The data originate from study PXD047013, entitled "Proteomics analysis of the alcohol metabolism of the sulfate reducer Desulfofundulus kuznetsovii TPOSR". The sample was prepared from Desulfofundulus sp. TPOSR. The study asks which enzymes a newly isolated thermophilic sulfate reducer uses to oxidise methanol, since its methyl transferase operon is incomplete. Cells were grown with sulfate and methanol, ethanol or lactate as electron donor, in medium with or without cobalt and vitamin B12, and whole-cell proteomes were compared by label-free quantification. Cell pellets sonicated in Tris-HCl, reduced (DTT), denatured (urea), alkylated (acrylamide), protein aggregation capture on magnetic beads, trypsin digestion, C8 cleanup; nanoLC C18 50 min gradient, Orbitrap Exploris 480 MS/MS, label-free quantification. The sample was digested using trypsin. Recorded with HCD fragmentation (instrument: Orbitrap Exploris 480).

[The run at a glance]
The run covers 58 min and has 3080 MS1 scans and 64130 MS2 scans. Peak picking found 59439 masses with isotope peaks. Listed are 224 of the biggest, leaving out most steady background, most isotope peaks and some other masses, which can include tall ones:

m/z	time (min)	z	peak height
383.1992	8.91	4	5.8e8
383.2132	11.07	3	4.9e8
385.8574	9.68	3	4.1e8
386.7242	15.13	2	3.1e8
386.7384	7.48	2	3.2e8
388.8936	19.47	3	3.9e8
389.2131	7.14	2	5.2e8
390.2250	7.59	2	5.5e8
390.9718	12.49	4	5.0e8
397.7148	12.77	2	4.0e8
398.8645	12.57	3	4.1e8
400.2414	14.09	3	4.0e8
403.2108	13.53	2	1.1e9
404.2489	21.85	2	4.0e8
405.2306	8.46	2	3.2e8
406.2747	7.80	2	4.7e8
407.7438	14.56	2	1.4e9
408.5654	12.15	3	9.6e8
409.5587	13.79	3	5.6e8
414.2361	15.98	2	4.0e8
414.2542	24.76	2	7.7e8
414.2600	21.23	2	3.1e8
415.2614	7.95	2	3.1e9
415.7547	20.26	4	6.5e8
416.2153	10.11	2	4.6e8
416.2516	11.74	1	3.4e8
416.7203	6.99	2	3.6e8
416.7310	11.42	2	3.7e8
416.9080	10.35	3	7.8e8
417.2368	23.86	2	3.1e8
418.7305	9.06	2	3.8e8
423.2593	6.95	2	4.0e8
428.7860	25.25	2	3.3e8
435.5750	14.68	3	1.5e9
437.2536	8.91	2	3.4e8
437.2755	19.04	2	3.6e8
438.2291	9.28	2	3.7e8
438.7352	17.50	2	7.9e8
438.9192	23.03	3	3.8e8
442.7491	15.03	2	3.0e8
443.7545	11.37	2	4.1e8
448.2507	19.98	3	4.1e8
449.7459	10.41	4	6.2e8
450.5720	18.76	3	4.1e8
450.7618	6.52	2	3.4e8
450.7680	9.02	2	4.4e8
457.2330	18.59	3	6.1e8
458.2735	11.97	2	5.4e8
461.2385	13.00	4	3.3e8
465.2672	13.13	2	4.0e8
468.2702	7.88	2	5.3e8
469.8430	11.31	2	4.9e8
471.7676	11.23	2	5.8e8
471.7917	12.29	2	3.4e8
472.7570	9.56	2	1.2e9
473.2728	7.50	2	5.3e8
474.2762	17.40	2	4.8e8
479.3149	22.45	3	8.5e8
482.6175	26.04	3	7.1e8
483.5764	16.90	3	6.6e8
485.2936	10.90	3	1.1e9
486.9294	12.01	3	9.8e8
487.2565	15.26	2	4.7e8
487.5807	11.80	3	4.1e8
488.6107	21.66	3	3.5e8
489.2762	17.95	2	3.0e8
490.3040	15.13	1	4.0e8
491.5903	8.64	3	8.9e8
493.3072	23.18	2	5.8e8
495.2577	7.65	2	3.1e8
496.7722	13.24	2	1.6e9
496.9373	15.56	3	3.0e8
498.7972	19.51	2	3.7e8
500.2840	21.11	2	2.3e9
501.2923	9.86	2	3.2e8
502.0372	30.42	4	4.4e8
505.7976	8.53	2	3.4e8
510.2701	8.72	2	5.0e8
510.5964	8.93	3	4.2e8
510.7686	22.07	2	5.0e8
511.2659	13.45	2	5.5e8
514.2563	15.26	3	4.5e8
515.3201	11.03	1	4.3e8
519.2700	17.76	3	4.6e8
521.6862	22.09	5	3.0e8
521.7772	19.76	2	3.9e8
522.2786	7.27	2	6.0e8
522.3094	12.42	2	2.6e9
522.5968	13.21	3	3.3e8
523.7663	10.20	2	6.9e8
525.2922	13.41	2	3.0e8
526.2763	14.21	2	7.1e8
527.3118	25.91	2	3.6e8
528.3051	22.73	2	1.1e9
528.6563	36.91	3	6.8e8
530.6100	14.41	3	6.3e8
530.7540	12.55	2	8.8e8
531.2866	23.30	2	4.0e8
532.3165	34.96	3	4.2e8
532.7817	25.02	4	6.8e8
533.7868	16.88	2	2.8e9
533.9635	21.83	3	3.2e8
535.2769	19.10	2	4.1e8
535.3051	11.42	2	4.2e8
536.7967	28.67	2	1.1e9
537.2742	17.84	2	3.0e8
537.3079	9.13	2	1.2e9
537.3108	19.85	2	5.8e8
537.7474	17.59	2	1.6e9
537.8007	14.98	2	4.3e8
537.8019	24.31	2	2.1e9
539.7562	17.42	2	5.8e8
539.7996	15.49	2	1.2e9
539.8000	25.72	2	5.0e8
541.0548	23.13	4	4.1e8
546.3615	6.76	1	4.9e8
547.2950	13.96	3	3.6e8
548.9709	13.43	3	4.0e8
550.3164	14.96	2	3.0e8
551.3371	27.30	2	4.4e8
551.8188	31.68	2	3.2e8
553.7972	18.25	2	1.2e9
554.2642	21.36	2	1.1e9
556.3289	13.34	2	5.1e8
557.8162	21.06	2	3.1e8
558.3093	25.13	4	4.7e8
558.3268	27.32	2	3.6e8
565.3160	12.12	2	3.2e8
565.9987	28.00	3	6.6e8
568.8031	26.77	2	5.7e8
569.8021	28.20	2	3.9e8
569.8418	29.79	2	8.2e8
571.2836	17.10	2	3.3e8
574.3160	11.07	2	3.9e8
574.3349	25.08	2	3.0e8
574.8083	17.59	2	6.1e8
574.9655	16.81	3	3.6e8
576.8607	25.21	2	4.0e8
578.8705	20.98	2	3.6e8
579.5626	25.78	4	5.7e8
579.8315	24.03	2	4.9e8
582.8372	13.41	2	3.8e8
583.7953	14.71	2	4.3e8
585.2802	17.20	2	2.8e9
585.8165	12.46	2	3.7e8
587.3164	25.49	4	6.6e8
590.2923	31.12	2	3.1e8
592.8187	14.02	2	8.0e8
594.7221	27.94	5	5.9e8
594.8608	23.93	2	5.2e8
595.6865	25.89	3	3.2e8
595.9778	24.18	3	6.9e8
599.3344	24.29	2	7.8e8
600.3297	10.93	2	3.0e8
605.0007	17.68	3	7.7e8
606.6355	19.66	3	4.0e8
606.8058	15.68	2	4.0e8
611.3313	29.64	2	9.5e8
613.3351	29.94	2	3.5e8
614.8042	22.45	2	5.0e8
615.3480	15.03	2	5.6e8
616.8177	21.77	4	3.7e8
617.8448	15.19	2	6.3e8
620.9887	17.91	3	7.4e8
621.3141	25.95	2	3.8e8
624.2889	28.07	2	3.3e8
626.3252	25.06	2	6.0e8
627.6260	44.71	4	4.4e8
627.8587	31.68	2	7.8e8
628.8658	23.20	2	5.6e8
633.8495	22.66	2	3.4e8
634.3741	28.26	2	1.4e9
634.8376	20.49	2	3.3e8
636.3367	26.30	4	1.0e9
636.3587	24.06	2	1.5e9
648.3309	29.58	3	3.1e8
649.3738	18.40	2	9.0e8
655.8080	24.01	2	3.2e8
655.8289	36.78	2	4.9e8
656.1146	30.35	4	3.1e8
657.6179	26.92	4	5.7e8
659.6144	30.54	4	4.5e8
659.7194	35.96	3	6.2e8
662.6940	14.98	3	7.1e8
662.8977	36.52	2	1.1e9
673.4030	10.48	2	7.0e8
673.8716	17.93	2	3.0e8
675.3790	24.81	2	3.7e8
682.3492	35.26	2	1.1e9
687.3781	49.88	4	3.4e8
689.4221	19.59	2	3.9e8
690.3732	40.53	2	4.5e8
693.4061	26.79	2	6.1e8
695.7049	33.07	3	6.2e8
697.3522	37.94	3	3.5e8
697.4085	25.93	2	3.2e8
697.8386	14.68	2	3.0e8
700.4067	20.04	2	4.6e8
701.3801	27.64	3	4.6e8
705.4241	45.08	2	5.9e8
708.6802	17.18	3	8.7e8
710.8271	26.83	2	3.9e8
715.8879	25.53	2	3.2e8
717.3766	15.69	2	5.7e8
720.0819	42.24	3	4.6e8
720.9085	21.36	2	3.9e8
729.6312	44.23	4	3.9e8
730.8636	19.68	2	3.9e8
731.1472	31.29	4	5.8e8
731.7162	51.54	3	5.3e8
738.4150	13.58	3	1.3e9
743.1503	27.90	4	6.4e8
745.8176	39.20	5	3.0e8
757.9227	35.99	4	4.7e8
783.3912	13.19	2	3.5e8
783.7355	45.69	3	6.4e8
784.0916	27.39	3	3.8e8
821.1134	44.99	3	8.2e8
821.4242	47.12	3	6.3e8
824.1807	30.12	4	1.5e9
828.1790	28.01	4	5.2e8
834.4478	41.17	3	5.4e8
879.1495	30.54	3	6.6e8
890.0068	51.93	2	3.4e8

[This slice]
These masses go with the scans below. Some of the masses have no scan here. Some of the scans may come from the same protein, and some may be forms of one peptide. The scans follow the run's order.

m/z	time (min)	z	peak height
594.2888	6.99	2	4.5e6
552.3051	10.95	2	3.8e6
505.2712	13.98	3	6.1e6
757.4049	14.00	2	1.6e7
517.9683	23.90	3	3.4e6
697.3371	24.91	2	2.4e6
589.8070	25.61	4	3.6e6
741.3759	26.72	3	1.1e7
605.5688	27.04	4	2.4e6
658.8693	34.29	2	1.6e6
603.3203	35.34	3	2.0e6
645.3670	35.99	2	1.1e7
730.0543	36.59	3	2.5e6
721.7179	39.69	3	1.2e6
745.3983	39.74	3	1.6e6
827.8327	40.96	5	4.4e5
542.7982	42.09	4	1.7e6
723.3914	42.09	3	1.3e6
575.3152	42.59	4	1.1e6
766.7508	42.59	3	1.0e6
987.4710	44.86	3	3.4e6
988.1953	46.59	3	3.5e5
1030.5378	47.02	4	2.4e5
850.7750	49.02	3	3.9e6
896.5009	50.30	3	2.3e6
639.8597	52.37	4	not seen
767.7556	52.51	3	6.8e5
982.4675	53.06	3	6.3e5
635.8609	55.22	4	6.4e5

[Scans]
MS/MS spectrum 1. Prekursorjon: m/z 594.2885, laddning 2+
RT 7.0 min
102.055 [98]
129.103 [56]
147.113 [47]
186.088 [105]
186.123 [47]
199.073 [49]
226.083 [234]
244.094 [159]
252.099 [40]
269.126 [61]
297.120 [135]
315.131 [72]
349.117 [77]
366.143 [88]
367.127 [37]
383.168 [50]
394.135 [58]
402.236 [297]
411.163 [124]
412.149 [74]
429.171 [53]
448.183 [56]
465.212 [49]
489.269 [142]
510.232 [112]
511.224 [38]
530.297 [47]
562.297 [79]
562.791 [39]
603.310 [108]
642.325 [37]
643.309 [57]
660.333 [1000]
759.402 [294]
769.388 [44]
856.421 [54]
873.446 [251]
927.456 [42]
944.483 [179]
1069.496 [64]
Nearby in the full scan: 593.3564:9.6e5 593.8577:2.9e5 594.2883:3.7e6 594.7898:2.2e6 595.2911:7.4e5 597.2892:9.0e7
Annotated peaks:
- 147.113: y1 +K
- 402.236: y4 +PSA
- 489.269: y5 +S
- 603.310: y6 +N
- 660.333: y7 +G
- 759.402: y8 +V
- 873.446: y9 +N
- 944.483: y10 +A
- 244.094: b2 +EN
- 315.131: b3 +A
- 429.171: b4 +N
- 129.103: y1-H2O
- 642.325: y7-H2O
- 643.309: y7-NH3
- 856.421: y9-NH3
- 927.456: y10-NH3
- 226.083: b2-H2O
- 297.120: b3-H2O
- 411.163: b4-H2O
- 412.149: b4-NH3
- 510.232: b5-H2O
- 102.055: a1
- 186.088: internal NA
Proposed peptides:
1. ENANVGNSPSAK (99%)
Protein: Ribonucleoside-triphosphate reductase class III catalytic subunit (SAMN02745219_00654, A0A1M6CET6, Desulfofundulus thermosubterraneus)

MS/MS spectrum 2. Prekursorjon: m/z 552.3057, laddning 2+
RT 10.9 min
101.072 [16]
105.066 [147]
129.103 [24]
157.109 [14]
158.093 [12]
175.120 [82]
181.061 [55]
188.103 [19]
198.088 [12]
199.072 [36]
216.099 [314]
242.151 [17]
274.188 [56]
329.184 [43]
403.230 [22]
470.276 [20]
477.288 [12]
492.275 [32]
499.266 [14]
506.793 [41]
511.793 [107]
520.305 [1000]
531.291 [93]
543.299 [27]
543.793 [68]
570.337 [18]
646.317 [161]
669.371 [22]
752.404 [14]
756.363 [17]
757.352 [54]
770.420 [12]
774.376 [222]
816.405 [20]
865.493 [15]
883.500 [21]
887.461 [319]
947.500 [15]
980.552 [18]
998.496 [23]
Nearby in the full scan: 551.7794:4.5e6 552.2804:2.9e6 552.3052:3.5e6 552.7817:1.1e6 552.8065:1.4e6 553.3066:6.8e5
Annotated peaks:
- 175.120: y1 +R
- 947.500: y9
- 470.276: b4
- 669.371: b7 +GAA
- 816.405: b8 +M(+15.99)
- 157.109: y1-H2O
- 158.093: y1-NH3
- 570.337: y6-CH4SO
- 770.420: y8-CH4SO
- 883.500: y9-CH4SO
- 752.404: b8-CH4SO
- 865.493: b9-CH4SO
- 520.305: prec-CH4SO^2+
- 543.299: prec-H2O^2+
- 543.793: prec-NH3^2+
Proposed peptides:
1. RIAEGAAM(+15.99)IR (90%)
Protein: Pyridoxal 5'-phosphate synthase subunit PdxS (pdxS, A0A1M6LG50, Desulfofundulus thermosubterraneus)

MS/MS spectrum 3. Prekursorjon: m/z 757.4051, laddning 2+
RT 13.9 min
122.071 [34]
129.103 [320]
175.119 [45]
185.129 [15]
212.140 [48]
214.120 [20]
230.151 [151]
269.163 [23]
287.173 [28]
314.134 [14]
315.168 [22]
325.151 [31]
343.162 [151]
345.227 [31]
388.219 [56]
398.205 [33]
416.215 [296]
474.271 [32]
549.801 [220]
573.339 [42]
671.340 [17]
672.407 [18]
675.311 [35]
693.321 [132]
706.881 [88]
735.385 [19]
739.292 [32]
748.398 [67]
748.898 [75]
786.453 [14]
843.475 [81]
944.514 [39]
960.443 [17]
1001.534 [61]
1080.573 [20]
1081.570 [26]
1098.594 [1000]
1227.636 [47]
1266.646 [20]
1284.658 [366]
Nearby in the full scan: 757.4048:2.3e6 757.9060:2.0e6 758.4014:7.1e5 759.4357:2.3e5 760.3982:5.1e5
Annotated peaks:
- 175.119: y1 +R
- 345.227: y3 +AV
- 474.271: y4 +E
- 573.339: y5 +V
- 672.407: y6 +V
- 786.453: y7 +N
- 843.475: y8 +G
- 944.514: y9 +T
- 1001.534: y10 +G
- 1098.594: y11 +P
- 549.801: y11^2+
- 1227.636: y12 +E
- 1284.658: y13 +G
- 706.881: y14^2+ +K
- 230.151: b2 +TK
- 287.173: b3 +G
- 416.215: b4 +E
- 671.340: b7 +PGT
- 1080.573: y11-H2O
- 1081.570: y11-NH3
- 1266.646: y13-H2O
- 212.140: b2-H2O
- 269.163: b3-H2O
- 398.205: b4-H2O
- 388.219: a4
- 748.398: prec-H2O^2+
- 748.898: prec-NH3^2+
- 214.120: internal NV
- 315.168: internal KGE
Proposed peptides:
1. TKGEPGTGNVVEAVR (99%)
Protein: Pyridoxal 5'-phosphate synthase subunit PdxS (pdxS, A0A1M6LG50, Desulfofundulus thermosubterraneus)

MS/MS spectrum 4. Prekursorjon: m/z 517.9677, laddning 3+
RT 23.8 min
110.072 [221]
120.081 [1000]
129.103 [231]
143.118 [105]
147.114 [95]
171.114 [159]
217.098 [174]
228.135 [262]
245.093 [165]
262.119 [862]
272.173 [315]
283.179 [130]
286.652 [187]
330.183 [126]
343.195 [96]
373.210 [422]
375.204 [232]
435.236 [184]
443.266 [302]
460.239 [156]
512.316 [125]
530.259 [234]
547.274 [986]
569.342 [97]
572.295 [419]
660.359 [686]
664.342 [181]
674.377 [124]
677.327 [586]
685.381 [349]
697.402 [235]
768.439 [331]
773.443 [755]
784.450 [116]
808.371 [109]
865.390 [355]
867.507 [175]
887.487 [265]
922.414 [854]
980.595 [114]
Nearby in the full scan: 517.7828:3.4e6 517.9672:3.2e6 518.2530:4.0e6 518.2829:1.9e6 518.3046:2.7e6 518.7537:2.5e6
Annotated peaks:
- 272.173: y2 +PR
- 435.236: y3 +Y
- 572.295: y4 +H
- 286.652: y4^2+
- 685.381: y5 +L
- 343.195: y5^2+
- 784.450: y6 +V
- 512.316: b4
- 569.342: b5 +G
- 697.402: b6 +Q
- 768.439: b7 +A
- 867.507: b8 +V
- 980.595: b9 +L
- 110.072: imm. H
Proposed peptides:
1. RLEIGQAVLHYPR (99%)
Protein: ATP-binding cassette domain-containing protein (GFC01_06470, A0A6N7IPH9, Desulfofundulus thermobenzoicus)
Another precursor seems to contribute: FNLISSPEK, 2+, precursor 517.78. Ions: y1 147.114, b2 262.119, y3 373.210, b3 375.204, y4 460.239, y5 547.274, y6 660.359, y7 773.443, y8 887.487

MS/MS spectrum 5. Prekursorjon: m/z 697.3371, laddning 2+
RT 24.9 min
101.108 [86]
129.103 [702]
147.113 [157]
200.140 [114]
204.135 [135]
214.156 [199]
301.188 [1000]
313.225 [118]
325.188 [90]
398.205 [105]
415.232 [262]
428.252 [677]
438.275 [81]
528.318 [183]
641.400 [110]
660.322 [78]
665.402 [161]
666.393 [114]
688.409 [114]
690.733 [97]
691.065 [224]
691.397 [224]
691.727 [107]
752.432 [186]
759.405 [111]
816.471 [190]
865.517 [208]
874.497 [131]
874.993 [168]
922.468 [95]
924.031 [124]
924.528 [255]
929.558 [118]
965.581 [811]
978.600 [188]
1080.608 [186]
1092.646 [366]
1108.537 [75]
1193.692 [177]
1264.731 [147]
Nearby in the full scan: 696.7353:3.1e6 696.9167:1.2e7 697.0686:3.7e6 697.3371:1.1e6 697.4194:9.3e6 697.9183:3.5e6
Annotated peaks:
- 147.113: y1 +K
- 759.405: y7
- 922.468: y8 +Y
- 1108.537: y10 +DA
- 129.103: y1-H2O
- 101.108: imm. K
Proposed peptides:
1. DGLDAYVNGDVQK (90%)
Protein: Phosphate-specific transport system accessory protein PhoU (SAMN02745219_00663, A0A1M6CFH1, Desulfofundulus thermosubterraneus)

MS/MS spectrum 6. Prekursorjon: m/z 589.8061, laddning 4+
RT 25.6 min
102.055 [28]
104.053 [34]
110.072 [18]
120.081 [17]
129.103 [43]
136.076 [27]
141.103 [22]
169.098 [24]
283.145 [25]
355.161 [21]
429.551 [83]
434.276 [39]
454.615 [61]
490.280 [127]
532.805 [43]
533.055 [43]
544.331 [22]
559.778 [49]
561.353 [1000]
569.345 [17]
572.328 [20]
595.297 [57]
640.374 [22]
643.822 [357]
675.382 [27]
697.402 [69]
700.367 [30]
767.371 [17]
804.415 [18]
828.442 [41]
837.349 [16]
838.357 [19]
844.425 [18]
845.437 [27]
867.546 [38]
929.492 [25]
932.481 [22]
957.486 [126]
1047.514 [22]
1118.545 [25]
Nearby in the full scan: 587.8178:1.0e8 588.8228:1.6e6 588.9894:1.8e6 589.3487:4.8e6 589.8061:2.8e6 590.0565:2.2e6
Annotated peaks: no ion series assigned
Proposed peptides: no confident match

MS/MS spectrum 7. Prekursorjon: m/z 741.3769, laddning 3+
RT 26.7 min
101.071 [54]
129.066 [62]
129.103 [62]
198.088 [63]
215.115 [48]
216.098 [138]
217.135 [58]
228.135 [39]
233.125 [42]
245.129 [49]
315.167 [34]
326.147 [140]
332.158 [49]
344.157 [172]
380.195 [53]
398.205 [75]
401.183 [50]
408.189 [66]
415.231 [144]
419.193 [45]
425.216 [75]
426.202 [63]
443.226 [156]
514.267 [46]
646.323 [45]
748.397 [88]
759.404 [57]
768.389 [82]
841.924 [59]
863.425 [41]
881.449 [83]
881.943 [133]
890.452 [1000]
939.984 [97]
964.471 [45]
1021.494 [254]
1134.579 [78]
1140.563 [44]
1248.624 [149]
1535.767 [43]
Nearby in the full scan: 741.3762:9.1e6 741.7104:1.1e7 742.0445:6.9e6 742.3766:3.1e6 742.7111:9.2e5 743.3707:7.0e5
Annotated peaks:
- 748.397: y7
- 863.425: y8 +D
- 964.471: y9 +T
- 1021.494: y10 +G
- 1134.579: y11 +L
- 1248.624: y12 +N
- 1535.767: y15 +SSI
- 768.389: y15^2+
- 841.924: y16^2+ +F
- 890.452: y17^2+ +P
- 939.984: y18^2+ +V
- 129.066: b2 +AG
- 216.098: b3 +S
- 344.157: b4 +Q
- 443.226: b5 +V
- 129.103: y1-H2O
- 881.449: y17-H2O^2+
- 881.943: y17-NH3^2+
- 198.088: b3-H2O
- 326.147: b4-H2O
- 425.216: b5-H2O
- 426.202: b5-NH3
- 101.071: a2
- 415.231: a5
- 217.135: internal PF-CO
- 228.135: internal QV
- 245.129: internal PF
- 315.167: internal SQV
- 419.193: internal PFSS
- 646.323: internal PFSSIN
Proposed peptides:
1. AGSQVPFSSINLGTDTSEAGRK (99%)
Protein: Ribonucleoside-triphosphate reductase class III catalytic subunit (SAMN02745219_00654, A0A1M6CET6, Desulfofundulus thermosubterraneus)

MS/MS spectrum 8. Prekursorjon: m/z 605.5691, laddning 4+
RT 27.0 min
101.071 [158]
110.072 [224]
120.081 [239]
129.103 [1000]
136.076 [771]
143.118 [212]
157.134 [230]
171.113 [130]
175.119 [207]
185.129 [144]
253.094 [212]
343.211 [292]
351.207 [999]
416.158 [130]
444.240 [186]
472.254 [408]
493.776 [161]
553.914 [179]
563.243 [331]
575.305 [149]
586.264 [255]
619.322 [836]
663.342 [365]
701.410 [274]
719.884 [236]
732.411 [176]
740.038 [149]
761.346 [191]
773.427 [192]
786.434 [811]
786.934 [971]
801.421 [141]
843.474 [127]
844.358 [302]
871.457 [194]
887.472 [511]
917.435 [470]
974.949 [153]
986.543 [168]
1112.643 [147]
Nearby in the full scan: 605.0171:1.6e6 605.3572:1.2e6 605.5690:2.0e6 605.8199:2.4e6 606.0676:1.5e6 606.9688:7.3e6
Annotated peaks: no ion series assigned
Proposed peptides: no reliable match

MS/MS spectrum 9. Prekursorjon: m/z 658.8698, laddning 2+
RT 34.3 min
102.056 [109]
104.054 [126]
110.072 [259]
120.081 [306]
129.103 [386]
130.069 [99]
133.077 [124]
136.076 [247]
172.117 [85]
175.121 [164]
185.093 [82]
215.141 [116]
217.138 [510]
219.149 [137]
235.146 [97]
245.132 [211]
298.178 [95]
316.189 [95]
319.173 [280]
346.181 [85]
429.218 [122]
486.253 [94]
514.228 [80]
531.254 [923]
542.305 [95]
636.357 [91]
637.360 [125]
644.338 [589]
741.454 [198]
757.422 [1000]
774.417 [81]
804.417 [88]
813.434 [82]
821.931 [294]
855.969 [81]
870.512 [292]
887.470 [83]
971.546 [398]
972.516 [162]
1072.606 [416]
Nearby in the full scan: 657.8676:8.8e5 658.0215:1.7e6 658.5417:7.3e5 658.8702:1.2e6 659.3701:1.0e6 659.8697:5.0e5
Annotated peaks:
- 175.121: y1 +R
- 319.173: y3 +SG
- 531.254: y5 +PD
- 644.338: y6 +L
- 757.422: y7 +L
- 870.512: y8 +L
- 971.546: y9 +T
- 1072.606: y10 +T
- 245.132: b2 +ML
- 346.181: b3 +T
- 514.228: y5-NH3
- 429.218: b4-H2O
- 542.305: b5-H2O
- 217.138: a2
- 215.141: internal LT
- 298.178: internal LTT-H2O
- 316.189: internal LTT
- 104.054: imm. M
Proposed peptides:
1. MLTTLLLPDSGR (99%)
Protein: ATP-binding cassette domain-containing protein (GFC01_06470, A0A6N7IPH9, Desulfofundulus thermobenzoicus)

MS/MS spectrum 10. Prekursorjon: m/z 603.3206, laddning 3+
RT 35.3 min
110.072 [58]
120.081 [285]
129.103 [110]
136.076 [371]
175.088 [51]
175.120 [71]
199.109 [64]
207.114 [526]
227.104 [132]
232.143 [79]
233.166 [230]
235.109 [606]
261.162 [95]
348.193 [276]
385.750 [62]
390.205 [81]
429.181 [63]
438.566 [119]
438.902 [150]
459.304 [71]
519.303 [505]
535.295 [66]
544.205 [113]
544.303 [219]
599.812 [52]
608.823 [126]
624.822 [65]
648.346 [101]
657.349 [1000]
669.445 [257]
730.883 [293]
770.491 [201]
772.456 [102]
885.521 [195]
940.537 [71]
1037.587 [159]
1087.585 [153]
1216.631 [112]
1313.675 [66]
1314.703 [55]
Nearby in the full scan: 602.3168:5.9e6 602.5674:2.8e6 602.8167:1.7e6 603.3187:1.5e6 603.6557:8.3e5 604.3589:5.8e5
Annotated peaks: no ion series assigned
Proposed peptides: not identified

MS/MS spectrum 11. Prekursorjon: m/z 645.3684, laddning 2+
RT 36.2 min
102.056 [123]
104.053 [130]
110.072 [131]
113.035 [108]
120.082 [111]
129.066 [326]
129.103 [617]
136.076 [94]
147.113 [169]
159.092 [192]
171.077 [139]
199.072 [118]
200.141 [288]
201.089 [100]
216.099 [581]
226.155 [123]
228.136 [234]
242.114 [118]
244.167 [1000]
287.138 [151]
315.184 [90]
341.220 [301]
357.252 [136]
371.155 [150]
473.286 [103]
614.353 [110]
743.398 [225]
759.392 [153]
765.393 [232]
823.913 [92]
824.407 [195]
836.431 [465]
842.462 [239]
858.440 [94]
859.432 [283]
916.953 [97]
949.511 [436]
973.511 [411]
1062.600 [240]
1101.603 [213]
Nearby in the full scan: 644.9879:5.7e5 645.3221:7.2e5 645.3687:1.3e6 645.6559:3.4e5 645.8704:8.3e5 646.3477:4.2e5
Annotated peaks:
- 473.286: y5
- 765.393: y7 +YE
- 836.431: y8 +A
- 949.511: y9 +L
- 1062.600: y10 +L
- 228.136: b2 +NL
- 341.220: b3 +L
- 200.141: a2
- 102.056: imm. E
- 136.076: imm. Y
Proposed peptides:
1. NLLLAYEAGLGR (90%)
Protein: Ribonucleoside-triphosphate reductase class III catalytic subunit (SAMN02745219_00654, A0A1M6CET6, Desulfofundulus thermosubterraneus)
Another precursor seems to contribute: TNAEETWKMVEQELPK, 3+, precursor 644.99. Ions: y1 147.113, b2 216.099, y2 244.167, b3 287.138, y3 357.252, y5 614.353, y6 743.398, y7 842.462, y8 973.511, y9 1101.603

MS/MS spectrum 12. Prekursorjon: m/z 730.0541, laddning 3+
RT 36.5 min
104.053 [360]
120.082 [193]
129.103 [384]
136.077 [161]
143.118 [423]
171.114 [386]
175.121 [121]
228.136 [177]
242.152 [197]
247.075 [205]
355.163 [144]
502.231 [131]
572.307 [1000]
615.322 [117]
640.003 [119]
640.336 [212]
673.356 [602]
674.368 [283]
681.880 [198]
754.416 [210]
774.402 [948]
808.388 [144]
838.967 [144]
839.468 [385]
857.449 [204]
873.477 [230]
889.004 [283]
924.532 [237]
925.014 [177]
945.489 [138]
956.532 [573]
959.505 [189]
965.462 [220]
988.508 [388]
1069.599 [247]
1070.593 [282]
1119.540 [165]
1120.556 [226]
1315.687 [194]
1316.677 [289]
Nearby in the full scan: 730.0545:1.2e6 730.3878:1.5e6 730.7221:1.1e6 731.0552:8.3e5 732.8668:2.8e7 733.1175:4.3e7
Annotated peaks:
- 572.307: y5
- 673.356: y6 +T
- 774.402: y7 +T
- 873.477: y8 +V
- 988.508: y9 +D
- 1119.540: y10 +M
- 171.114: b2 +GL
- 242.152: b3 +A
- 502.231: b5 +EM
- 615.322: b6 +L
- 857.449: b9 +KGG
- 956.532: b10 +V
- 1069.599: b11 +I
- 1315.687: b13 +MD
- 129.103: y1-H2O
- 143.118: a2
- 247.075: internal MD
- 355.163: internal PEQ
- 104.053: imm. M
Proposed peptides:
1. GLAEMLKGGVIMDVTTPEQAK (99%)
Protein: Pyridoxal 5'-phosphate synthase subunit PdxS (pdxS, A0A1M6LG50, Desulfofundulus thermosubterraneus)

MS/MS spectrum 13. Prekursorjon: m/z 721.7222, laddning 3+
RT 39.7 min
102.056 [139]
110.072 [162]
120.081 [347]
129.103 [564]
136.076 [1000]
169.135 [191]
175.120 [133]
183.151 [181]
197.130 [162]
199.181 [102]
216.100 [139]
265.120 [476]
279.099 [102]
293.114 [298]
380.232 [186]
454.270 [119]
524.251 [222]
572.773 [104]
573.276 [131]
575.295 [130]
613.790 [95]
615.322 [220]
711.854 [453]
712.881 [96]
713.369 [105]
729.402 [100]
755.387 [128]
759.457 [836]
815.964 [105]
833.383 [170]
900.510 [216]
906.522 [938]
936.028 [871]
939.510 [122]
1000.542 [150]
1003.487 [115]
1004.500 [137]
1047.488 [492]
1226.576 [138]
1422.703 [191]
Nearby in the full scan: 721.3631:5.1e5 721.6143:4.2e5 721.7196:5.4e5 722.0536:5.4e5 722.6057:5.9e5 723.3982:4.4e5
Annotated peaks:
- 175.120: y1 +R
- 759.457: y6
- 380.232: y6^2+
- 906.522: y7 +F
- 900.510: y16^2+
- 936.028: y17^2+ +A
- 1000.542: y18^2+ +E
- 293.114: b2 +YE
- 1047.488: b10
- 524.251: b10^2+
- 572.773: b11^2+ +P
- 573.276: b6-H2O
- 265.120: a2
- 102.056: imm. E
- 120.081: imm. F
- 136.076: imm. Y
Proposed peptides:
1. YEAGLGRGENPIFPNIIFR (90%)
Protein: Ribonucleoside-triphosphate reductase class III catalytic subunit (SAMN02745219_00654, A0A1M6CET6, Desulfofundulus thermosubterraneus)

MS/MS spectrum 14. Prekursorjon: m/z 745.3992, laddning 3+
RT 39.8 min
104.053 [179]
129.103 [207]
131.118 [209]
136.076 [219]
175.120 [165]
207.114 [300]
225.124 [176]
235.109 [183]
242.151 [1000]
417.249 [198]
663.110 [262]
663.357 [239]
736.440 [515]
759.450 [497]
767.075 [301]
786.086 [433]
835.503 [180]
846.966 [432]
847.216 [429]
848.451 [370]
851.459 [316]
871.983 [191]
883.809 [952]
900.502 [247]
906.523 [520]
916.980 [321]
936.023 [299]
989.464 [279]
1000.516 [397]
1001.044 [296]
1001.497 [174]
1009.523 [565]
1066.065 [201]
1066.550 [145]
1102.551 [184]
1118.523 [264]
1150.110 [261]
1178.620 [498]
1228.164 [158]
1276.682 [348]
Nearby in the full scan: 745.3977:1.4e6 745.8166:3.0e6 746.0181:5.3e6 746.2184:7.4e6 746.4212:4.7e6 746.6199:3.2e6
Relative to scan 13, this peptide measures about 71.03 Da heavier. Shared peaks include scan 13's y1, y6, y7, y16^2+ and y17^2+. Shifted by that mass: that scan's b10 to 1118.523 (b11 here).
Annotated peaks:
- 175.120: y1 +R
- 759.450: y6
- 906.523: y7 +F
- 871.983: y15^2+
- 900.502: y16^2+ +G
- 936.023: y17^2+ +A
- 235.109: b2 +AY
- 1118.523: b11
- 207.114: a2
- 242.151: internal AGL
- 136.076: imm. Y
Proposed peptides:
1. AYEAGLGRGENPIFPNIIFR (90%)
Protein: Ribonucleoside-triphosphate reductase class III catalytic subunit (SAMN02745219_00654, A0A1M6CET6, Desulfofundulus thermosubterraneus)

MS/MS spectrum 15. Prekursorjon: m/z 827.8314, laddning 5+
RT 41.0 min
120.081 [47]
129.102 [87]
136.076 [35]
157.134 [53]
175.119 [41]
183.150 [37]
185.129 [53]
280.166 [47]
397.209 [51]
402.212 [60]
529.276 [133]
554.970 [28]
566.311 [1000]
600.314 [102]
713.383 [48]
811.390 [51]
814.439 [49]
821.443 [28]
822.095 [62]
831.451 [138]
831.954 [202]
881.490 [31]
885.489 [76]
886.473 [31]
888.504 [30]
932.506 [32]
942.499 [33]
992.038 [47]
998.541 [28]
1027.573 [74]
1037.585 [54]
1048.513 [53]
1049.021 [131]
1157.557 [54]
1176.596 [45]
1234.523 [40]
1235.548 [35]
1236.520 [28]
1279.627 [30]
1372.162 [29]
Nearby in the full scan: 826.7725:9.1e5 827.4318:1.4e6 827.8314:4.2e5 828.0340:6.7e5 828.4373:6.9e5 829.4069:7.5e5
Annotated peaks:
- 175.119: y1 +R
- 529.276: y4 +PEQ
- 600.314: y5 +A
- 713.383: y6 +I
- 814.439: y7 +T
- 885.489: y8 +A
- 185.129: b2 +AI
- 1157.557: b11
- 157.134: a2
- 136.076: imm. Y
Proposed peptides:
1. AIVAATTHYNDPQVLAEVSKDLGEAM(+15.99)PGLEIATIAPEQR (60%)
Protein: Pyridoxal 5'-phosphate synthase subunit PdxS (pdxS, A0A1M6LG50, Desulfofundulus thermosubterraneus), if the peptide is right

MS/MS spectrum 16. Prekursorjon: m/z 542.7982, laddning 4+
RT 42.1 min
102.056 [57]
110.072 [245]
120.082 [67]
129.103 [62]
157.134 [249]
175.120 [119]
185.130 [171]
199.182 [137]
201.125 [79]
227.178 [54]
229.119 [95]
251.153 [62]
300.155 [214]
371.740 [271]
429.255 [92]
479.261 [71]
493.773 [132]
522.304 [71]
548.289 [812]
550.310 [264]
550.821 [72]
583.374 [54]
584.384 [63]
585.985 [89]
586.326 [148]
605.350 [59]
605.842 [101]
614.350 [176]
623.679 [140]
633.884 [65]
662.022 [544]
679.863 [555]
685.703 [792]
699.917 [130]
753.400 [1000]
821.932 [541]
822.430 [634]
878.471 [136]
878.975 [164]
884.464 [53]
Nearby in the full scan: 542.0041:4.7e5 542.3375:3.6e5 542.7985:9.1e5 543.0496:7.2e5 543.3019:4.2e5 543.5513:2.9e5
Annotated peaks:
- 175.120: y1 +R
- 371.740: y7^2+
- 429.255: y8^2+ +D
- 493.773: y9^2+ +E
- 550.310: y10^2+ +L
- 614.350: y11^2+ +Q
- 679.863: y12^2+ +M
- 753.400: y13^2+ +F
- 821.932: y14^2+ +H
- 548.289: y14^3+
- 878.471: y15^2+ +L
- 585.985: y15^3+
- 623.679: y16^3+ +L
- 662.022: y17^3+ +D
- 685.703: y18^3+ +A
- 185.130: b2 +IA
- 300.155: b3 +D
- 583.374: y5-NH3
- 605.350: y11-H2O^2+
- 605.842: y11-NH3^2+
- 157.134: a2
- 199.182: internal LL-CO
- 201.125: internal DL-CO
- 227.178: internal LL
- 229.119: internal DL
- 251.153: internal LH
- 479.261: internal DLLH
- 102.056: imm. E
- 110.072: imm. H
- 120.082: imm. F
- 822.430: y14^2+ isotope
- 878.975: y15^2+ isotope
Proposed peptides:
1. IADLLHFMQLEDAAGRLVR (99%)
Protein: ATP-binding cassette domain-containing protein (GFC01_06470, A0A6N7IPH9, Desulfofundulus thermobenzoicus)

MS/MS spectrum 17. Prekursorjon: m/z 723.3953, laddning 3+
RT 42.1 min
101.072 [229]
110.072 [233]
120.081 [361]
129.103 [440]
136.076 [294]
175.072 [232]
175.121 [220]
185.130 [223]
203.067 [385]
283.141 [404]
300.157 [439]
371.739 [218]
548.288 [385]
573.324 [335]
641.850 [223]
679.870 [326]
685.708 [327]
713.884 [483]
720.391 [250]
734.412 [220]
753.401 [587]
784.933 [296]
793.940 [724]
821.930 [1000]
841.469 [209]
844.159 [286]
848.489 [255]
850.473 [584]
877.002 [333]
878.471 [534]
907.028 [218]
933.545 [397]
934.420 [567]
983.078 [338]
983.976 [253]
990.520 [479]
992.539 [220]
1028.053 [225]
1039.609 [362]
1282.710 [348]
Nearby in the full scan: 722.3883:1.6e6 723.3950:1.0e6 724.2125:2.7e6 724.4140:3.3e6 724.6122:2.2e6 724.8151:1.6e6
Same neutral mass as scan 16, at another charge and at about the same time. The peaks in common include scan 16's b2, b3, y1, y7^2+, y12^2+, y13^2+, y14^2+ and y15^2+.
Annotated peaks:
- 175.121: y1 +R
- 371.739: y7^2+
- 679.870: y12^2+
- 753.401: y13^2+ +F
- 821.930: y14^2+ +H
- 878.471: y15^2+ +L
- 992.539: y17^2+ +DL
- 1028.053: y18^2+ +A
- 185.130: b2 +IA
- 300.157: b3 +D
- 101.072: imm. Q
- 110.072: imm. H
- 120.081: imm. F
Proposed peptides:
1. IADLLHFMQLEDAAGRLVR (99%)
Protein: ATP-binding cassette domain-containing protein (GFC01_06470, A0A6N7IPH9, Desulfofundulus thermobenzoicus)

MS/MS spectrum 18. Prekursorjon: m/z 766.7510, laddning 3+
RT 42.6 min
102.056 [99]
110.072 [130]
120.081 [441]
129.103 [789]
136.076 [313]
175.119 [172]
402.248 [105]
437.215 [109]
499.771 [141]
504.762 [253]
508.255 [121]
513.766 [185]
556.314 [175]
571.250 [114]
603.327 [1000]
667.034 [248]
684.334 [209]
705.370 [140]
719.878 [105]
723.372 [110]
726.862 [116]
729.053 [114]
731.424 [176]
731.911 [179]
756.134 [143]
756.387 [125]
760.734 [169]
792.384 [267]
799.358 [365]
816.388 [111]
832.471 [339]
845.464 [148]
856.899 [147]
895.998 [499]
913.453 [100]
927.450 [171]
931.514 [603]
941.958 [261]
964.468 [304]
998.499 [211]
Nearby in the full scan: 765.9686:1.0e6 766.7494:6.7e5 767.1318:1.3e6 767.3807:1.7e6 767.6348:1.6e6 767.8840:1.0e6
Annotated peaks:
- 175.119: y1 +R
- 731.911: y13^2+
- 845.464: y15^2+ +NI
- 895.998: y16^2+ +T
- 931.514: y17^2+ +A
- 667.034: y18^3+ +H
- 705.370: y19^3+ +D
- 729.053: y20^3+ +A
- 437.215: b4
- 508.255: b5 +A
- 760.734: prec-H2O^3+
- 102.056: imm. E
- 110.072: imm. H
- 136.076: imm. Y
Proposed peptides:
1. IADHATNIGEAVIYLVTGERR (90%)
Protein: Phosphate-specific transport system accessory protein PhoU (SAMN02745219_00663, A0A1M6CFH1, Desulfofundulus thermosubterraneus)

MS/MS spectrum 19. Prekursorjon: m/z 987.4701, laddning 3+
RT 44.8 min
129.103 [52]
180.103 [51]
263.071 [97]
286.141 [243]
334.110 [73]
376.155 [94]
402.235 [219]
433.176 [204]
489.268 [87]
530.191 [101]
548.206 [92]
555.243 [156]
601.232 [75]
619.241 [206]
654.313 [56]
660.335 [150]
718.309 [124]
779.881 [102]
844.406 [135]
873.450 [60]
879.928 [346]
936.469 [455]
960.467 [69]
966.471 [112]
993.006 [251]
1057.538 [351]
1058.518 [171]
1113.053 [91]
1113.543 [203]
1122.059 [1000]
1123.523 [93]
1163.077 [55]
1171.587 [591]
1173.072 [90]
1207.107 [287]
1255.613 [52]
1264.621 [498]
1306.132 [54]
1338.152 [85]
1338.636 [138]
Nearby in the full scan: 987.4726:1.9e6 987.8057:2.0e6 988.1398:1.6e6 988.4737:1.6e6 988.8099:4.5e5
Relative to scan 1, this peptide measures about 1772.83 Da heavier. The peaks in common include scan 1's y4, y5, y7 and y9.
Annotated peaks:
- 402.235: y4
- 489.268: y5 +S
- 660.335: y7 +GN
- 873.450: y9 +NV
- 1058.518: y11 +NA
- 779.881: y15^2+
- 844.406: y16^2+ +E
- 879.928: y17^2+ +A
- 936.469: y18^2+ +L
- 993.006: y19^2+ +I
- 1057.538: y20^2+ +E
- 1122.059: y21^2+ +E
- 1171.587: y22^2+ +V
- 1207.107: y23^2+ +A
- 1264.621: y24^2+ +D
- 1338.152: y25^2+ +M(+15.99)
- 286.141: b3 +GDL
- 433.176: b4 +M(+15.99)
- 548.206: b5 +D
- 619.241: b6 +A
- 718.309: b7 +V
- 129.103: y1-H2O
- 1113.053: y21-H2O^2+
- 1113.543: y21-NH3^2+
- 1163.077: y22-NH3^2+
- 1255.613: y24-H2O^2+
- 1306.132: y25-CH4SO^2+
- 530.191: b5-H2O
- 555.243: b6-CH4SO
- 601.232: b6-H2O
- 654.313: b7-CH4SO
- 263.071: internal M(+15.99)D
- 334.110: internal M(+15.99)DA
- 376.155: internal DLM(+15.99)
Proposed peptides:
1. GDLM(+15.99)DAVEEILAETNRENANVGNSPSAK (99%)
Protein: Ribonucleoside-triphosphate reductase class III catalytic subunit (SAMN02745219_00654, A0A1M6CET6, Desulfofundulus thermosubterraneus)

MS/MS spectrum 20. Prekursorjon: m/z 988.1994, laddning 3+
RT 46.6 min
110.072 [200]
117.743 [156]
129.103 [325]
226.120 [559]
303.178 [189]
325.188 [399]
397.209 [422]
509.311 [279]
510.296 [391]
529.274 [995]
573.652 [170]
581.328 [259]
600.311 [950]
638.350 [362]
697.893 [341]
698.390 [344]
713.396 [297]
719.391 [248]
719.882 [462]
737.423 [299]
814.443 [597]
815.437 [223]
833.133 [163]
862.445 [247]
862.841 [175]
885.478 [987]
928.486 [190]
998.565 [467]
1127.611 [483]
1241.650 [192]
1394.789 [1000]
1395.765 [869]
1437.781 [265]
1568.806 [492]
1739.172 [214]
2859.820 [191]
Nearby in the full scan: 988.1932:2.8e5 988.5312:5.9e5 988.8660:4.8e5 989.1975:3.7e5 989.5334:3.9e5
Annotated peaks:
- 303.178: y2 +QR
- 529.274: y4 +PE
- 600.311: y5 +A
- 713.396: y6 +I
- 814.443: y7 +T
- 885.478: y8 +A
- 998.565: y9 +I
- 1127.611: y10 +E
- 697.893: y13^2+ +PGL
- 226.120: b2 +PQ
- 325.188: b3 +V
- 509.311: b5 +LA
- 638.350: b6 +E
- 737.423: b7 +V
- 719.391: b14^2+
- 1568.806: b15 +M
- 397.209: internal PGLE
- 510.296: internal PGLEI
- 581.328: internal PGLEIA
- 698.390: y13^2+ isotope
Proposed peptides:
1. PQVLAEVSKDLGEAMPGLEIATIAPEQR (99%)
Protein: Pyridoxal 5'-phosphate synthase subunit PdxS (pdxS, A0A1M6LG50, Desulfofundulus thermosubterraneus)

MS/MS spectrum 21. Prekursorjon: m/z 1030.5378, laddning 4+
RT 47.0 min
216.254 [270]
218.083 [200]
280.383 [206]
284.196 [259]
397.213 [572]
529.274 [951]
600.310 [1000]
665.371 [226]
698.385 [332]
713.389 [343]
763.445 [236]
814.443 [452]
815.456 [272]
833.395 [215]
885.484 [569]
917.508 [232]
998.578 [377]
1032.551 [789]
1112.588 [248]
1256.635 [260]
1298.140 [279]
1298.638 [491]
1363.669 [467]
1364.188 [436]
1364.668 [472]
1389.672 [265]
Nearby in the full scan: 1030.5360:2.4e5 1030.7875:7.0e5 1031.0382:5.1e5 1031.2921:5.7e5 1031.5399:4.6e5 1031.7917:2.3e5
Against scan 20, this peptide measures about 1156.55 Da heavier. Shared peaks include scan 20's y4, y5, y6, y7, y8 and y9.
Annotated peaks:
- 529.274: y4
- 600.310: y5 +A
- 713.389: y6 +I
- 814.443: y7 +T
- 885.484: y8 +A
- 998.578: y9 +I
- 284.196: b3 +AIV
- 1112.588: b21^2+
- 1364.668: b13-H2O
Proposed peptides:
1. AIVAATTHYNDPQVLAEVSKDLGEAMPGLEIATIAPEQR (60%)
Protein: Pyridoxal 5'-phosphate synthase subunit PdxS (pdxS, A0A1M6LG50, Desulfofundulus thermosubterraneus), if the peptide is right

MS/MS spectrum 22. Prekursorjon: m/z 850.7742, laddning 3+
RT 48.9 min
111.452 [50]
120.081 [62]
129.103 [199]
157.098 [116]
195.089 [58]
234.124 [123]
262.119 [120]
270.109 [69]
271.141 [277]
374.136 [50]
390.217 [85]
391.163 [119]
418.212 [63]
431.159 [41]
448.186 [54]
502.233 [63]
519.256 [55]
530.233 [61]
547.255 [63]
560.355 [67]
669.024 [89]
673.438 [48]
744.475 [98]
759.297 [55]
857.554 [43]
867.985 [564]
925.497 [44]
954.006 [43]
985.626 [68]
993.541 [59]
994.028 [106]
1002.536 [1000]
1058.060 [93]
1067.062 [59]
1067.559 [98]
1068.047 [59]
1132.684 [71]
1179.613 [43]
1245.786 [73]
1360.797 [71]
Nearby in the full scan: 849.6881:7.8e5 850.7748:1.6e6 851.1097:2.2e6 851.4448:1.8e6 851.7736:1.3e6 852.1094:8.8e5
Annotated peaks:
- 560.355: y5
- 673.438: y6 +I
- 744.475: y7 +A
- 857.554: y8 +L
- 985.626: y9 +Q
- 1132.684: y10 +F
- 1245.786: y11 +L
- 1360.797: y12 +D
- 867.985: y15^2+ +PNY
- 925.497: y16^2+ +D
- 954.006: y17^2+ +G
- 1002.536: y18^2+ +P
- 1067.062: y19^2+ +E
- 157.098: b2 +GV
- 271.141: b3 +N
- 418.212: b4 +F
- 547.255: b5 +E
- 993.541: y18-H2O^2+
- 994.028: y18-NH3^2+
- 1058.060: y19-H2O^2+
- 530.233: b5-NH3
- 129.103: a2
- 390.217: a4
- 519.256: a5
- 234.124: internal NF-CO
- 262.119: internal NF
- 270.109: internal PGD
- 391.163: internal NFE
- 120.081: imm. F
- 1067.559: y19^2+ isotope
Proposed peptides:
1. GVNFEPGDPNYDLFQLAIRVASK (99%)
Protein: Ribonucleoside-triphosphate reductase class III catalytic subunit (SAMN02745219_00654, A0A1M6CET6, Desulfofundulus thermosubterraneus)

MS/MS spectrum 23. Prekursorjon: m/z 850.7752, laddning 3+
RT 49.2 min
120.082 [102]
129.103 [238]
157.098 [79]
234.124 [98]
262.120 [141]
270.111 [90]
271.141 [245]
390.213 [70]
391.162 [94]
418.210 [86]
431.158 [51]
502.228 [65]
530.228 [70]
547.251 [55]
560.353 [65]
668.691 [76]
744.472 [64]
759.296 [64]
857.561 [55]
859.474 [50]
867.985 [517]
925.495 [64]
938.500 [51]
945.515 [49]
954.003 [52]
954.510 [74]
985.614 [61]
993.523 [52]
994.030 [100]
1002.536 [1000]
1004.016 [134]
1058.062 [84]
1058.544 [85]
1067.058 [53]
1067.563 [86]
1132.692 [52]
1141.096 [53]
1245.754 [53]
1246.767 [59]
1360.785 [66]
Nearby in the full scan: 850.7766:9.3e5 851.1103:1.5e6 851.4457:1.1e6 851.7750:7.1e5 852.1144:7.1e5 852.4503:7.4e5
The same precursor as scan 22 and at about the same time. The peaks in common include scan 22's y9, y10, y12, y15^2+, y16^2+, y17^2+, y18^2+ and y19^2+.
Annotated peaks:
- 560.353: y5
- 744.472: y7 +AI
- 857.561: y8 +L
- 985.614: y9 +Q
- 1132.692: y10 +F
- 1360.785: y12 +DL
- 867.985: y15^2+ +PNY
- 925.495: y16^2+ +D
- 954.003: y17^2+ +G
- 1002.536: y18^2+ +P
- 1067.058: y19^2+ +E
- 157.098: b2 +GV
- 271.141: b3 +N
- 418.210: b4 +F
- 547.251: b5 +E
- 859.474: y15-NH3^2+
- 993.523: y18-H2O^2+
- 994.030: y18-NH3^2+
- 1058.062: y19-H2O^2+
- 1058.544: y19-NH3^2+
- 530.228: b5-NH3
- 129.103: a2
- 390.213: a4
- 234.124: internal NF-CO
- 262.120: internal NF
- 270.111: internal PGD
- 391.162: internal NFE
- 120.082: imm. F
- 954.510: y17^2+ isotope
- 1067.563: y19^2+ isotope
Proposed peptides:
1. GVNFEPGDPNYDLFQLAIRVASK (99%)
Protein: Ribonucleoside-triphosphate reductase class III catalytic subunit (SAMN02745219_00654, A0A1M6CET6, Desulfofundulus thermosubterraneus)

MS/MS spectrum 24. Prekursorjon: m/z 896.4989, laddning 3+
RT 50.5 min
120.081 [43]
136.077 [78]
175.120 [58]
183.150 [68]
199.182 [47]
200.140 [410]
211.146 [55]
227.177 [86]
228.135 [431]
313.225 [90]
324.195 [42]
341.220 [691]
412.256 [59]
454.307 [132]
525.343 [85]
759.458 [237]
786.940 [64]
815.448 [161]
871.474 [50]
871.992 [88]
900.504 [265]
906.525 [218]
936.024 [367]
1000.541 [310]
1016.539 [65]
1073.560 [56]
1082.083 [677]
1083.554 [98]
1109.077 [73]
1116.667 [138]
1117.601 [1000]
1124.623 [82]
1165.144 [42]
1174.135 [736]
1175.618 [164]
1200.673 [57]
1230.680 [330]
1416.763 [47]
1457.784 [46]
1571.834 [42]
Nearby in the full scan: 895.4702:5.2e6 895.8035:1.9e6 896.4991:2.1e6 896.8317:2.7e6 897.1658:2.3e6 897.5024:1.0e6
Relative to scan 14, the neutral mass is about 453.30 Da heavier. Recurring here: that scan's y1, y6, y7, y15^2+, y16^2+ and y17^2+. Shifted by that mass: that scan's b11 to 1571.834 (b15 here).
Annotated peaks:
- 175.120: y1 +R
- 759.458: y6
- 906.525: y7 +F
- 1116.667: y9 +PI
- 1416.763: y12 +GEN
- 786.940: y13^2+ +R
- 815.448: y14^2+ +G
- 871.992: y15^2+ +L
- 900.504: y16^2+ +G
- 936.024: y17^2+ +A
- 1000.541: y18^2+ +E
- 1082.083: y19^2+ +Y
- 1117.601: y20^2+ +A
- 1174.135: y21^2+ +L
- 1230.680: y22^2+ +L
- 228.135: b2 +NL
- 341.220: b3 +L
- 454.307: b4 +L
- 525.343: b5 +A
- 1457.784: b14
- 1571.834: b15 +N
- 1073.560: y19-NH3^2+
- 1109.077: y20-NH3^2+
- 1165.144: y21-H2O^2+
- 324.195: b3-NH3
- 871.474: b8-NH3
- 200.140: a2
- 313.225: a3
- 183.150: internal PI-CO
- 199.182: internal LL-CO
- 211.146: internal PI
- 227.177: internal LL
- 120.081: imm. F
- 136.077: imm. Y
Proposed peptides:
1. NLLLAYEAGLGRGENPIFPNIIFR (99%)
Protein: Ribonucleoside-triphosphate reductase class III catalytic subunit (SAMN02745219_00654, A0A1M6CET6, Desulfofundulus thermosubterraneus)

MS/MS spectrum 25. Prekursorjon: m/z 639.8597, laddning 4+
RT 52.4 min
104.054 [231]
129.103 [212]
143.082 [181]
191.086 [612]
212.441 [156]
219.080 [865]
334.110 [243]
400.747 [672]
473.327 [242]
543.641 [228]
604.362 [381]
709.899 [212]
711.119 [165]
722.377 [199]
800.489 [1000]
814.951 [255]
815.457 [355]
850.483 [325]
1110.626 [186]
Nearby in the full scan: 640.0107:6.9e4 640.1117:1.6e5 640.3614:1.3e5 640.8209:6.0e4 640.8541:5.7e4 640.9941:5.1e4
Annotated peaks:
- 473.327: y4
- 604.362: y5 +M
- 800.489: y7 +PV
- 400.747: y7^2+
- 850.483: y15^2+
- 219.080: b2 +M(+15.99)A
- 334.110: b3 +D
- 722.377: b13^2+
- 191.086: a2
- 104.054: imm. M
Proposed peptides:
1. M(+15.99)ADPTVILRIMDAVTIPVMAKVR (90%)
Protein: Pyridoxal 5'-phosphate synthase subunit PdxS (pdxS, A0A1M6LG50, Desulfofundulus thermosubterraneus)

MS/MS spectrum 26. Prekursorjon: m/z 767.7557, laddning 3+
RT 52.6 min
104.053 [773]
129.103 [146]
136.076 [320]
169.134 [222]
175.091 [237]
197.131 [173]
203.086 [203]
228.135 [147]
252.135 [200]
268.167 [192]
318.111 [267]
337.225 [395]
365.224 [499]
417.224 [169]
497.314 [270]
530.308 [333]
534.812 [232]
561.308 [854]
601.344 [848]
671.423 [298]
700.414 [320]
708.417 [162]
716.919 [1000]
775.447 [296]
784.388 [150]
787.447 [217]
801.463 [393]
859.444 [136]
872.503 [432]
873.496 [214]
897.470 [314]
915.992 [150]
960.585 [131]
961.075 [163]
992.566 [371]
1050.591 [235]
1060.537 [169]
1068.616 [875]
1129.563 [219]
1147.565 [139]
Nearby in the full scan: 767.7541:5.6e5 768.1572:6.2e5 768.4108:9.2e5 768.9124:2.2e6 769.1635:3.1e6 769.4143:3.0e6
Annotated peaks:
- 561.308: y5
- 775.447: y7 +TI
- 787.447: y14^2+
- 992.566: y18^2+
- 203.086: b2 +MA
- 318.111: b3 +D
- 129.103: y1-H2O
- 497.314: y5-CH4SO
- 175.091: a2
- 104.053: imm. M
Proposed peptides:
1. MADPTVILRIMDAVTIPVM(+15.99)AK (90%)
Protein: Pyridoxal 5'-phosphate synthase subunit PdxS (pdxS, A0A1M6LG50, Desulfofundulus thermosubterraneus)

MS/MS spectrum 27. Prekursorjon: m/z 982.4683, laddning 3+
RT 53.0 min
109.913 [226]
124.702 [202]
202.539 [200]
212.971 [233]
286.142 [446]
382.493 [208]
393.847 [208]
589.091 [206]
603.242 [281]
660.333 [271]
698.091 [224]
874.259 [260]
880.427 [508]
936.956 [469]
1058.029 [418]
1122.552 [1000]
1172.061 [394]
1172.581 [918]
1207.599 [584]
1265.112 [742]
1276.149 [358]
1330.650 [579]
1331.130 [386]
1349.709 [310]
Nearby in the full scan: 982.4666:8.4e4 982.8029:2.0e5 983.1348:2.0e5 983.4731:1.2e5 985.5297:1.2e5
Annotated peaks:
- 660.333: y7
- 880.427: y17^2+
- 936.956: y18^2+ +L
- 1058.029: y20^2+ +EI
- 1122.552: y21^2+ +E
- 1207.599: y23^2+ +AV
- 1265.112: y24^2+ +D
- 1330.650: y25^2+ +M
- 286.142: b3 +GDL
- 603.242: b6 +MDA
- 1172.061: b22^2+
Proposed peptides:
1. GDLMDAVEEILAETNREN(+0.98)ANVGNSPSAK (30%)
2. GDLMDAVEEILAETN(+0.98)RENANVGNSPSAK (25%)
3. GDLMDAVEEILAETNRENAN(+0.98)VGNSPSAK (25%)
Localization is not certain.
Protein: Ribonucleoside-triphosphate reductase class III catalytic subunit (SAMN02745219_00654, A0A1M6CET6, Desulfofundulus thermosubterraneus)

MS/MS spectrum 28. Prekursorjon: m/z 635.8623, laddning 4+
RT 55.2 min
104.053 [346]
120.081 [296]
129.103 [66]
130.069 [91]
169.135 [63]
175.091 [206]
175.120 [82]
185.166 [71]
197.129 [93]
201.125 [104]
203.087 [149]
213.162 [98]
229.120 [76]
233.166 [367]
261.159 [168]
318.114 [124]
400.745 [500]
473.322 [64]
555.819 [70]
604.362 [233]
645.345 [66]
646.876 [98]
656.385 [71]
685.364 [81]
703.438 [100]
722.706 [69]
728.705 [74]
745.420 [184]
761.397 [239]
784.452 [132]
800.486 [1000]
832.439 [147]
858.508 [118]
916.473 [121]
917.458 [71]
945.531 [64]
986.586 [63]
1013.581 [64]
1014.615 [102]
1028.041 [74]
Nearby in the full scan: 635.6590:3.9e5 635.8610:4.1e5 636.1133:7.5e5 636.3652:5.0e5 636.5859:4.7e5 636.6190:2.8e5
Relative to scan 25, the neutral mass is about 15.99 Da lighter. Recurring here: that scan's y4, y5, y7 and y7^2+. Moved by the same mass: scan 25's b2 to 203.087, b3 to 318.114.
Annotated peaks:
- 175.120: y1 +R
- 473.322: y4 +AKV
- 604.362: y5 +M
- 703.438: y6 +V
- 800.486: y7 +P
- 400.745: y7^2+
- 1014.615: y9 +TI
- 203.087: b2 +MA
- 318.114: b3 +D
- 555.819: b10^2+
- 175.091: a2
- 169.135: internal PV-CO
- 185.166: internal VI-CO
- 197.129: internal PV
- 201.125: internal TV
- 213.162: internal VI
- 104.053: imm. M
Proposed peptides:
1. MADPTVILRIMDAVTIPVMAKVR (90%)
Protein: Pyridoxal 5'-phosphate synthase subunit PdxS (pdxS, A0A1M6LG50, Desulfofundulus thermosubterraneus)

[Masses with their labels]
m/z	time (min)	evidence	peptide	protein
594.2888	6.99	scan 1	ENANVGNSPSAK	Ribonucleoside-triphosphate reductase class III catalytic subunit (A0A1M6CET6)
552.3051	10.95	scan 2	RIAEGAAM(+15.99)IR	pdxS
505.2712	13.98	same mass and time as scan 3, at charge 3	TKGEPGTGNVVEAVR	pdxS
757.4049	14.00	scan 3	TKGEPGTGNVVEAVR	pdxS
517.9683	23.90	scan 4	RLEIGQAVLHYPR	ATP-binding cassette domain-containing protein (A0A6N7IPH9)
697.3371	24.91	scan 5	DGLDAYVNGDVQK	Phosphate-specific transport system accessory protein PhoU (A0A1M6CFH1)
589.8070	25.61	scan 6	unassigned	-
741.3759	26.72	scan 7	AGSQVPFSSINLGTDTSEAGRK	Ribonucleoside-triphosphate reductase class III catalytic subunit (A0A1M6CET6)
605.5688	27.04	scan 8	unassigned	-
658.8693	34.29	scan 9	MLTTLLLPDSGR	ATP-binding cassette domain-containing protein (A0A6N7IPH9)
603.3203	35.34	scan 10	unassigned	-
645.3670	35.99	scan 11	NLLLAYEAGLGR	Ribonucleoside-triphosphate reductase class III catalytic subunit (A0A1M6CET6)
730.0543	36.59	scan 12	GLAEMLKGGVIMDVTTPEQAK	pdxS
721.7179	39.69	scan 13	YEAGLGRGENPIFPNIIFR	Ribonucleoside-triphosphate reductase class III catalytic subunit (A0A1M6CET6)
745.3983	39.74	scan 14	AYEAGLGRGENPIFPNIIFR	Ribonucleoside-triphosphate reductase class III catalytic subunit (A0A1M6CET6)
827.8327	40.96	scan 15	AIVAATTHYNDPQVLAEVSKDLGEAM(+15.99)PGLEIATIAPEQR (uncertain)	pdxS, if the peptide is right
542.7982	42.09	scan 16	IADLLHFMQLEDAAGRLVR	ATP-binding cassette domain-containing protein (A0A6N7IPH9)
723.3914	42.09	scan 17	IADLLHFMQLEDAAGRLVR	ATP-binding cassette domain-containing protein (A0A6N7IPH9)
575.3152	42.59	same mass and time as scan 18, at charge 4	IADHATNIGEAVIYLVTGERR	Phosphate-specific transport system accessory protein PhoU (A0A1M6CFH1)
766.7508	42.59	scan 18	IADHATNIGEAVIYLVTGERR	Phosphate-specific transport system accessory protein PhoU (A0A1M6CFH1)
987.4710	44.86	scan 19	GDLM(+15.99)DAVEEILAETNRENANVGNSPSAK	Ribonucleoside-triphosphate reductase class III catalytic subunit (A0A1M6CET6)
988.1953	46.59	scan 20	PQVLAEVSKDLGEAMPGLEIATIAPEQR	pdxS
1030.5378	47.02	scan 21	AIVAATTHYNDPQVLAEVSKDLGEAMPGLEIATIAPEQR (uncertain)	pdxS, if the peptide is right
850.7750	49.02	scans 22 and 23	GVNFEPGDPNYDLFQLAIRVASK	Ribonucleoside-triphosphate reductase class III catalytic subunit (A0A1M6CET6)
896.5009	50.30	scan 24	NLLLAYEAGLGRGENPIFPNIIFR	Ribonucleoside-triphosphate reductase class III catalytic subunit (A0A1M6CET6)
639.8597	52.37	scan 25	M(+15.99)ADPTVILRIMDAVTIPVMAKVR	pdxS
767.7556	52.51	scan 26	MADPTVILRIMDAVTIPVM(+15.99)AK	pdxS
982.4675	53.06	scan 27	GDLMDAVEEILAETNREN(+0.98)ANVGNSPSAK (site uncertain)	Ribonucleoside-triphosphate reductase class III catalytic subunit (A0A1M6CET6)
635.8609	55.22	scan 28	MADPTVILRIMDAVTIPVMAKVR	pdxS

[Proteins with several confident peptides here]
- Scans 1, 7, 11, 13, 14, 19, 22, 23, 24 and 27: 8 peptides of Ribonucleoside-triphosphate reductase class III catalytic subunit (SAMN02745219_00654, A0A1M6CET6, Desulfofundulus thermosubterraneus). These scans cover residues 99-126, 258-279, 283-306 and 310-332 of its 672 residues.
- Scans 2, 3, 12, 20, 25, 26 and 28: 6 peptides of Pyridoxal 5'-phosphate synthase subunit PdxS (pdxS, A0A1M6LG50, Desulfofundulus thermosubterraneus). These scans cover residues 12-32, 61-83, 138-162 and 261-288 of its 294 residues. Scans 15 and 21 may belong here too.
- Scans 4, 9, 16 and 17: 3 peptides of ATP-binding cassette domain-containing protein (GFC01_06470, A0A6N7IPH9, Desulfofundulus thermobenzoicus). These scans cover residues 49-60, 116-134 and 143-155 of its 266 residues.
- Scans 5 and 18: 2 peptides of Phosphate-specific transport system accessory protein PhoU (SAMN02745219_00663, A0A1M6CFH1, Desulfofundulus thermosubterraneus). These scans cover residues 135-147 and 196-216 of its 219 residues.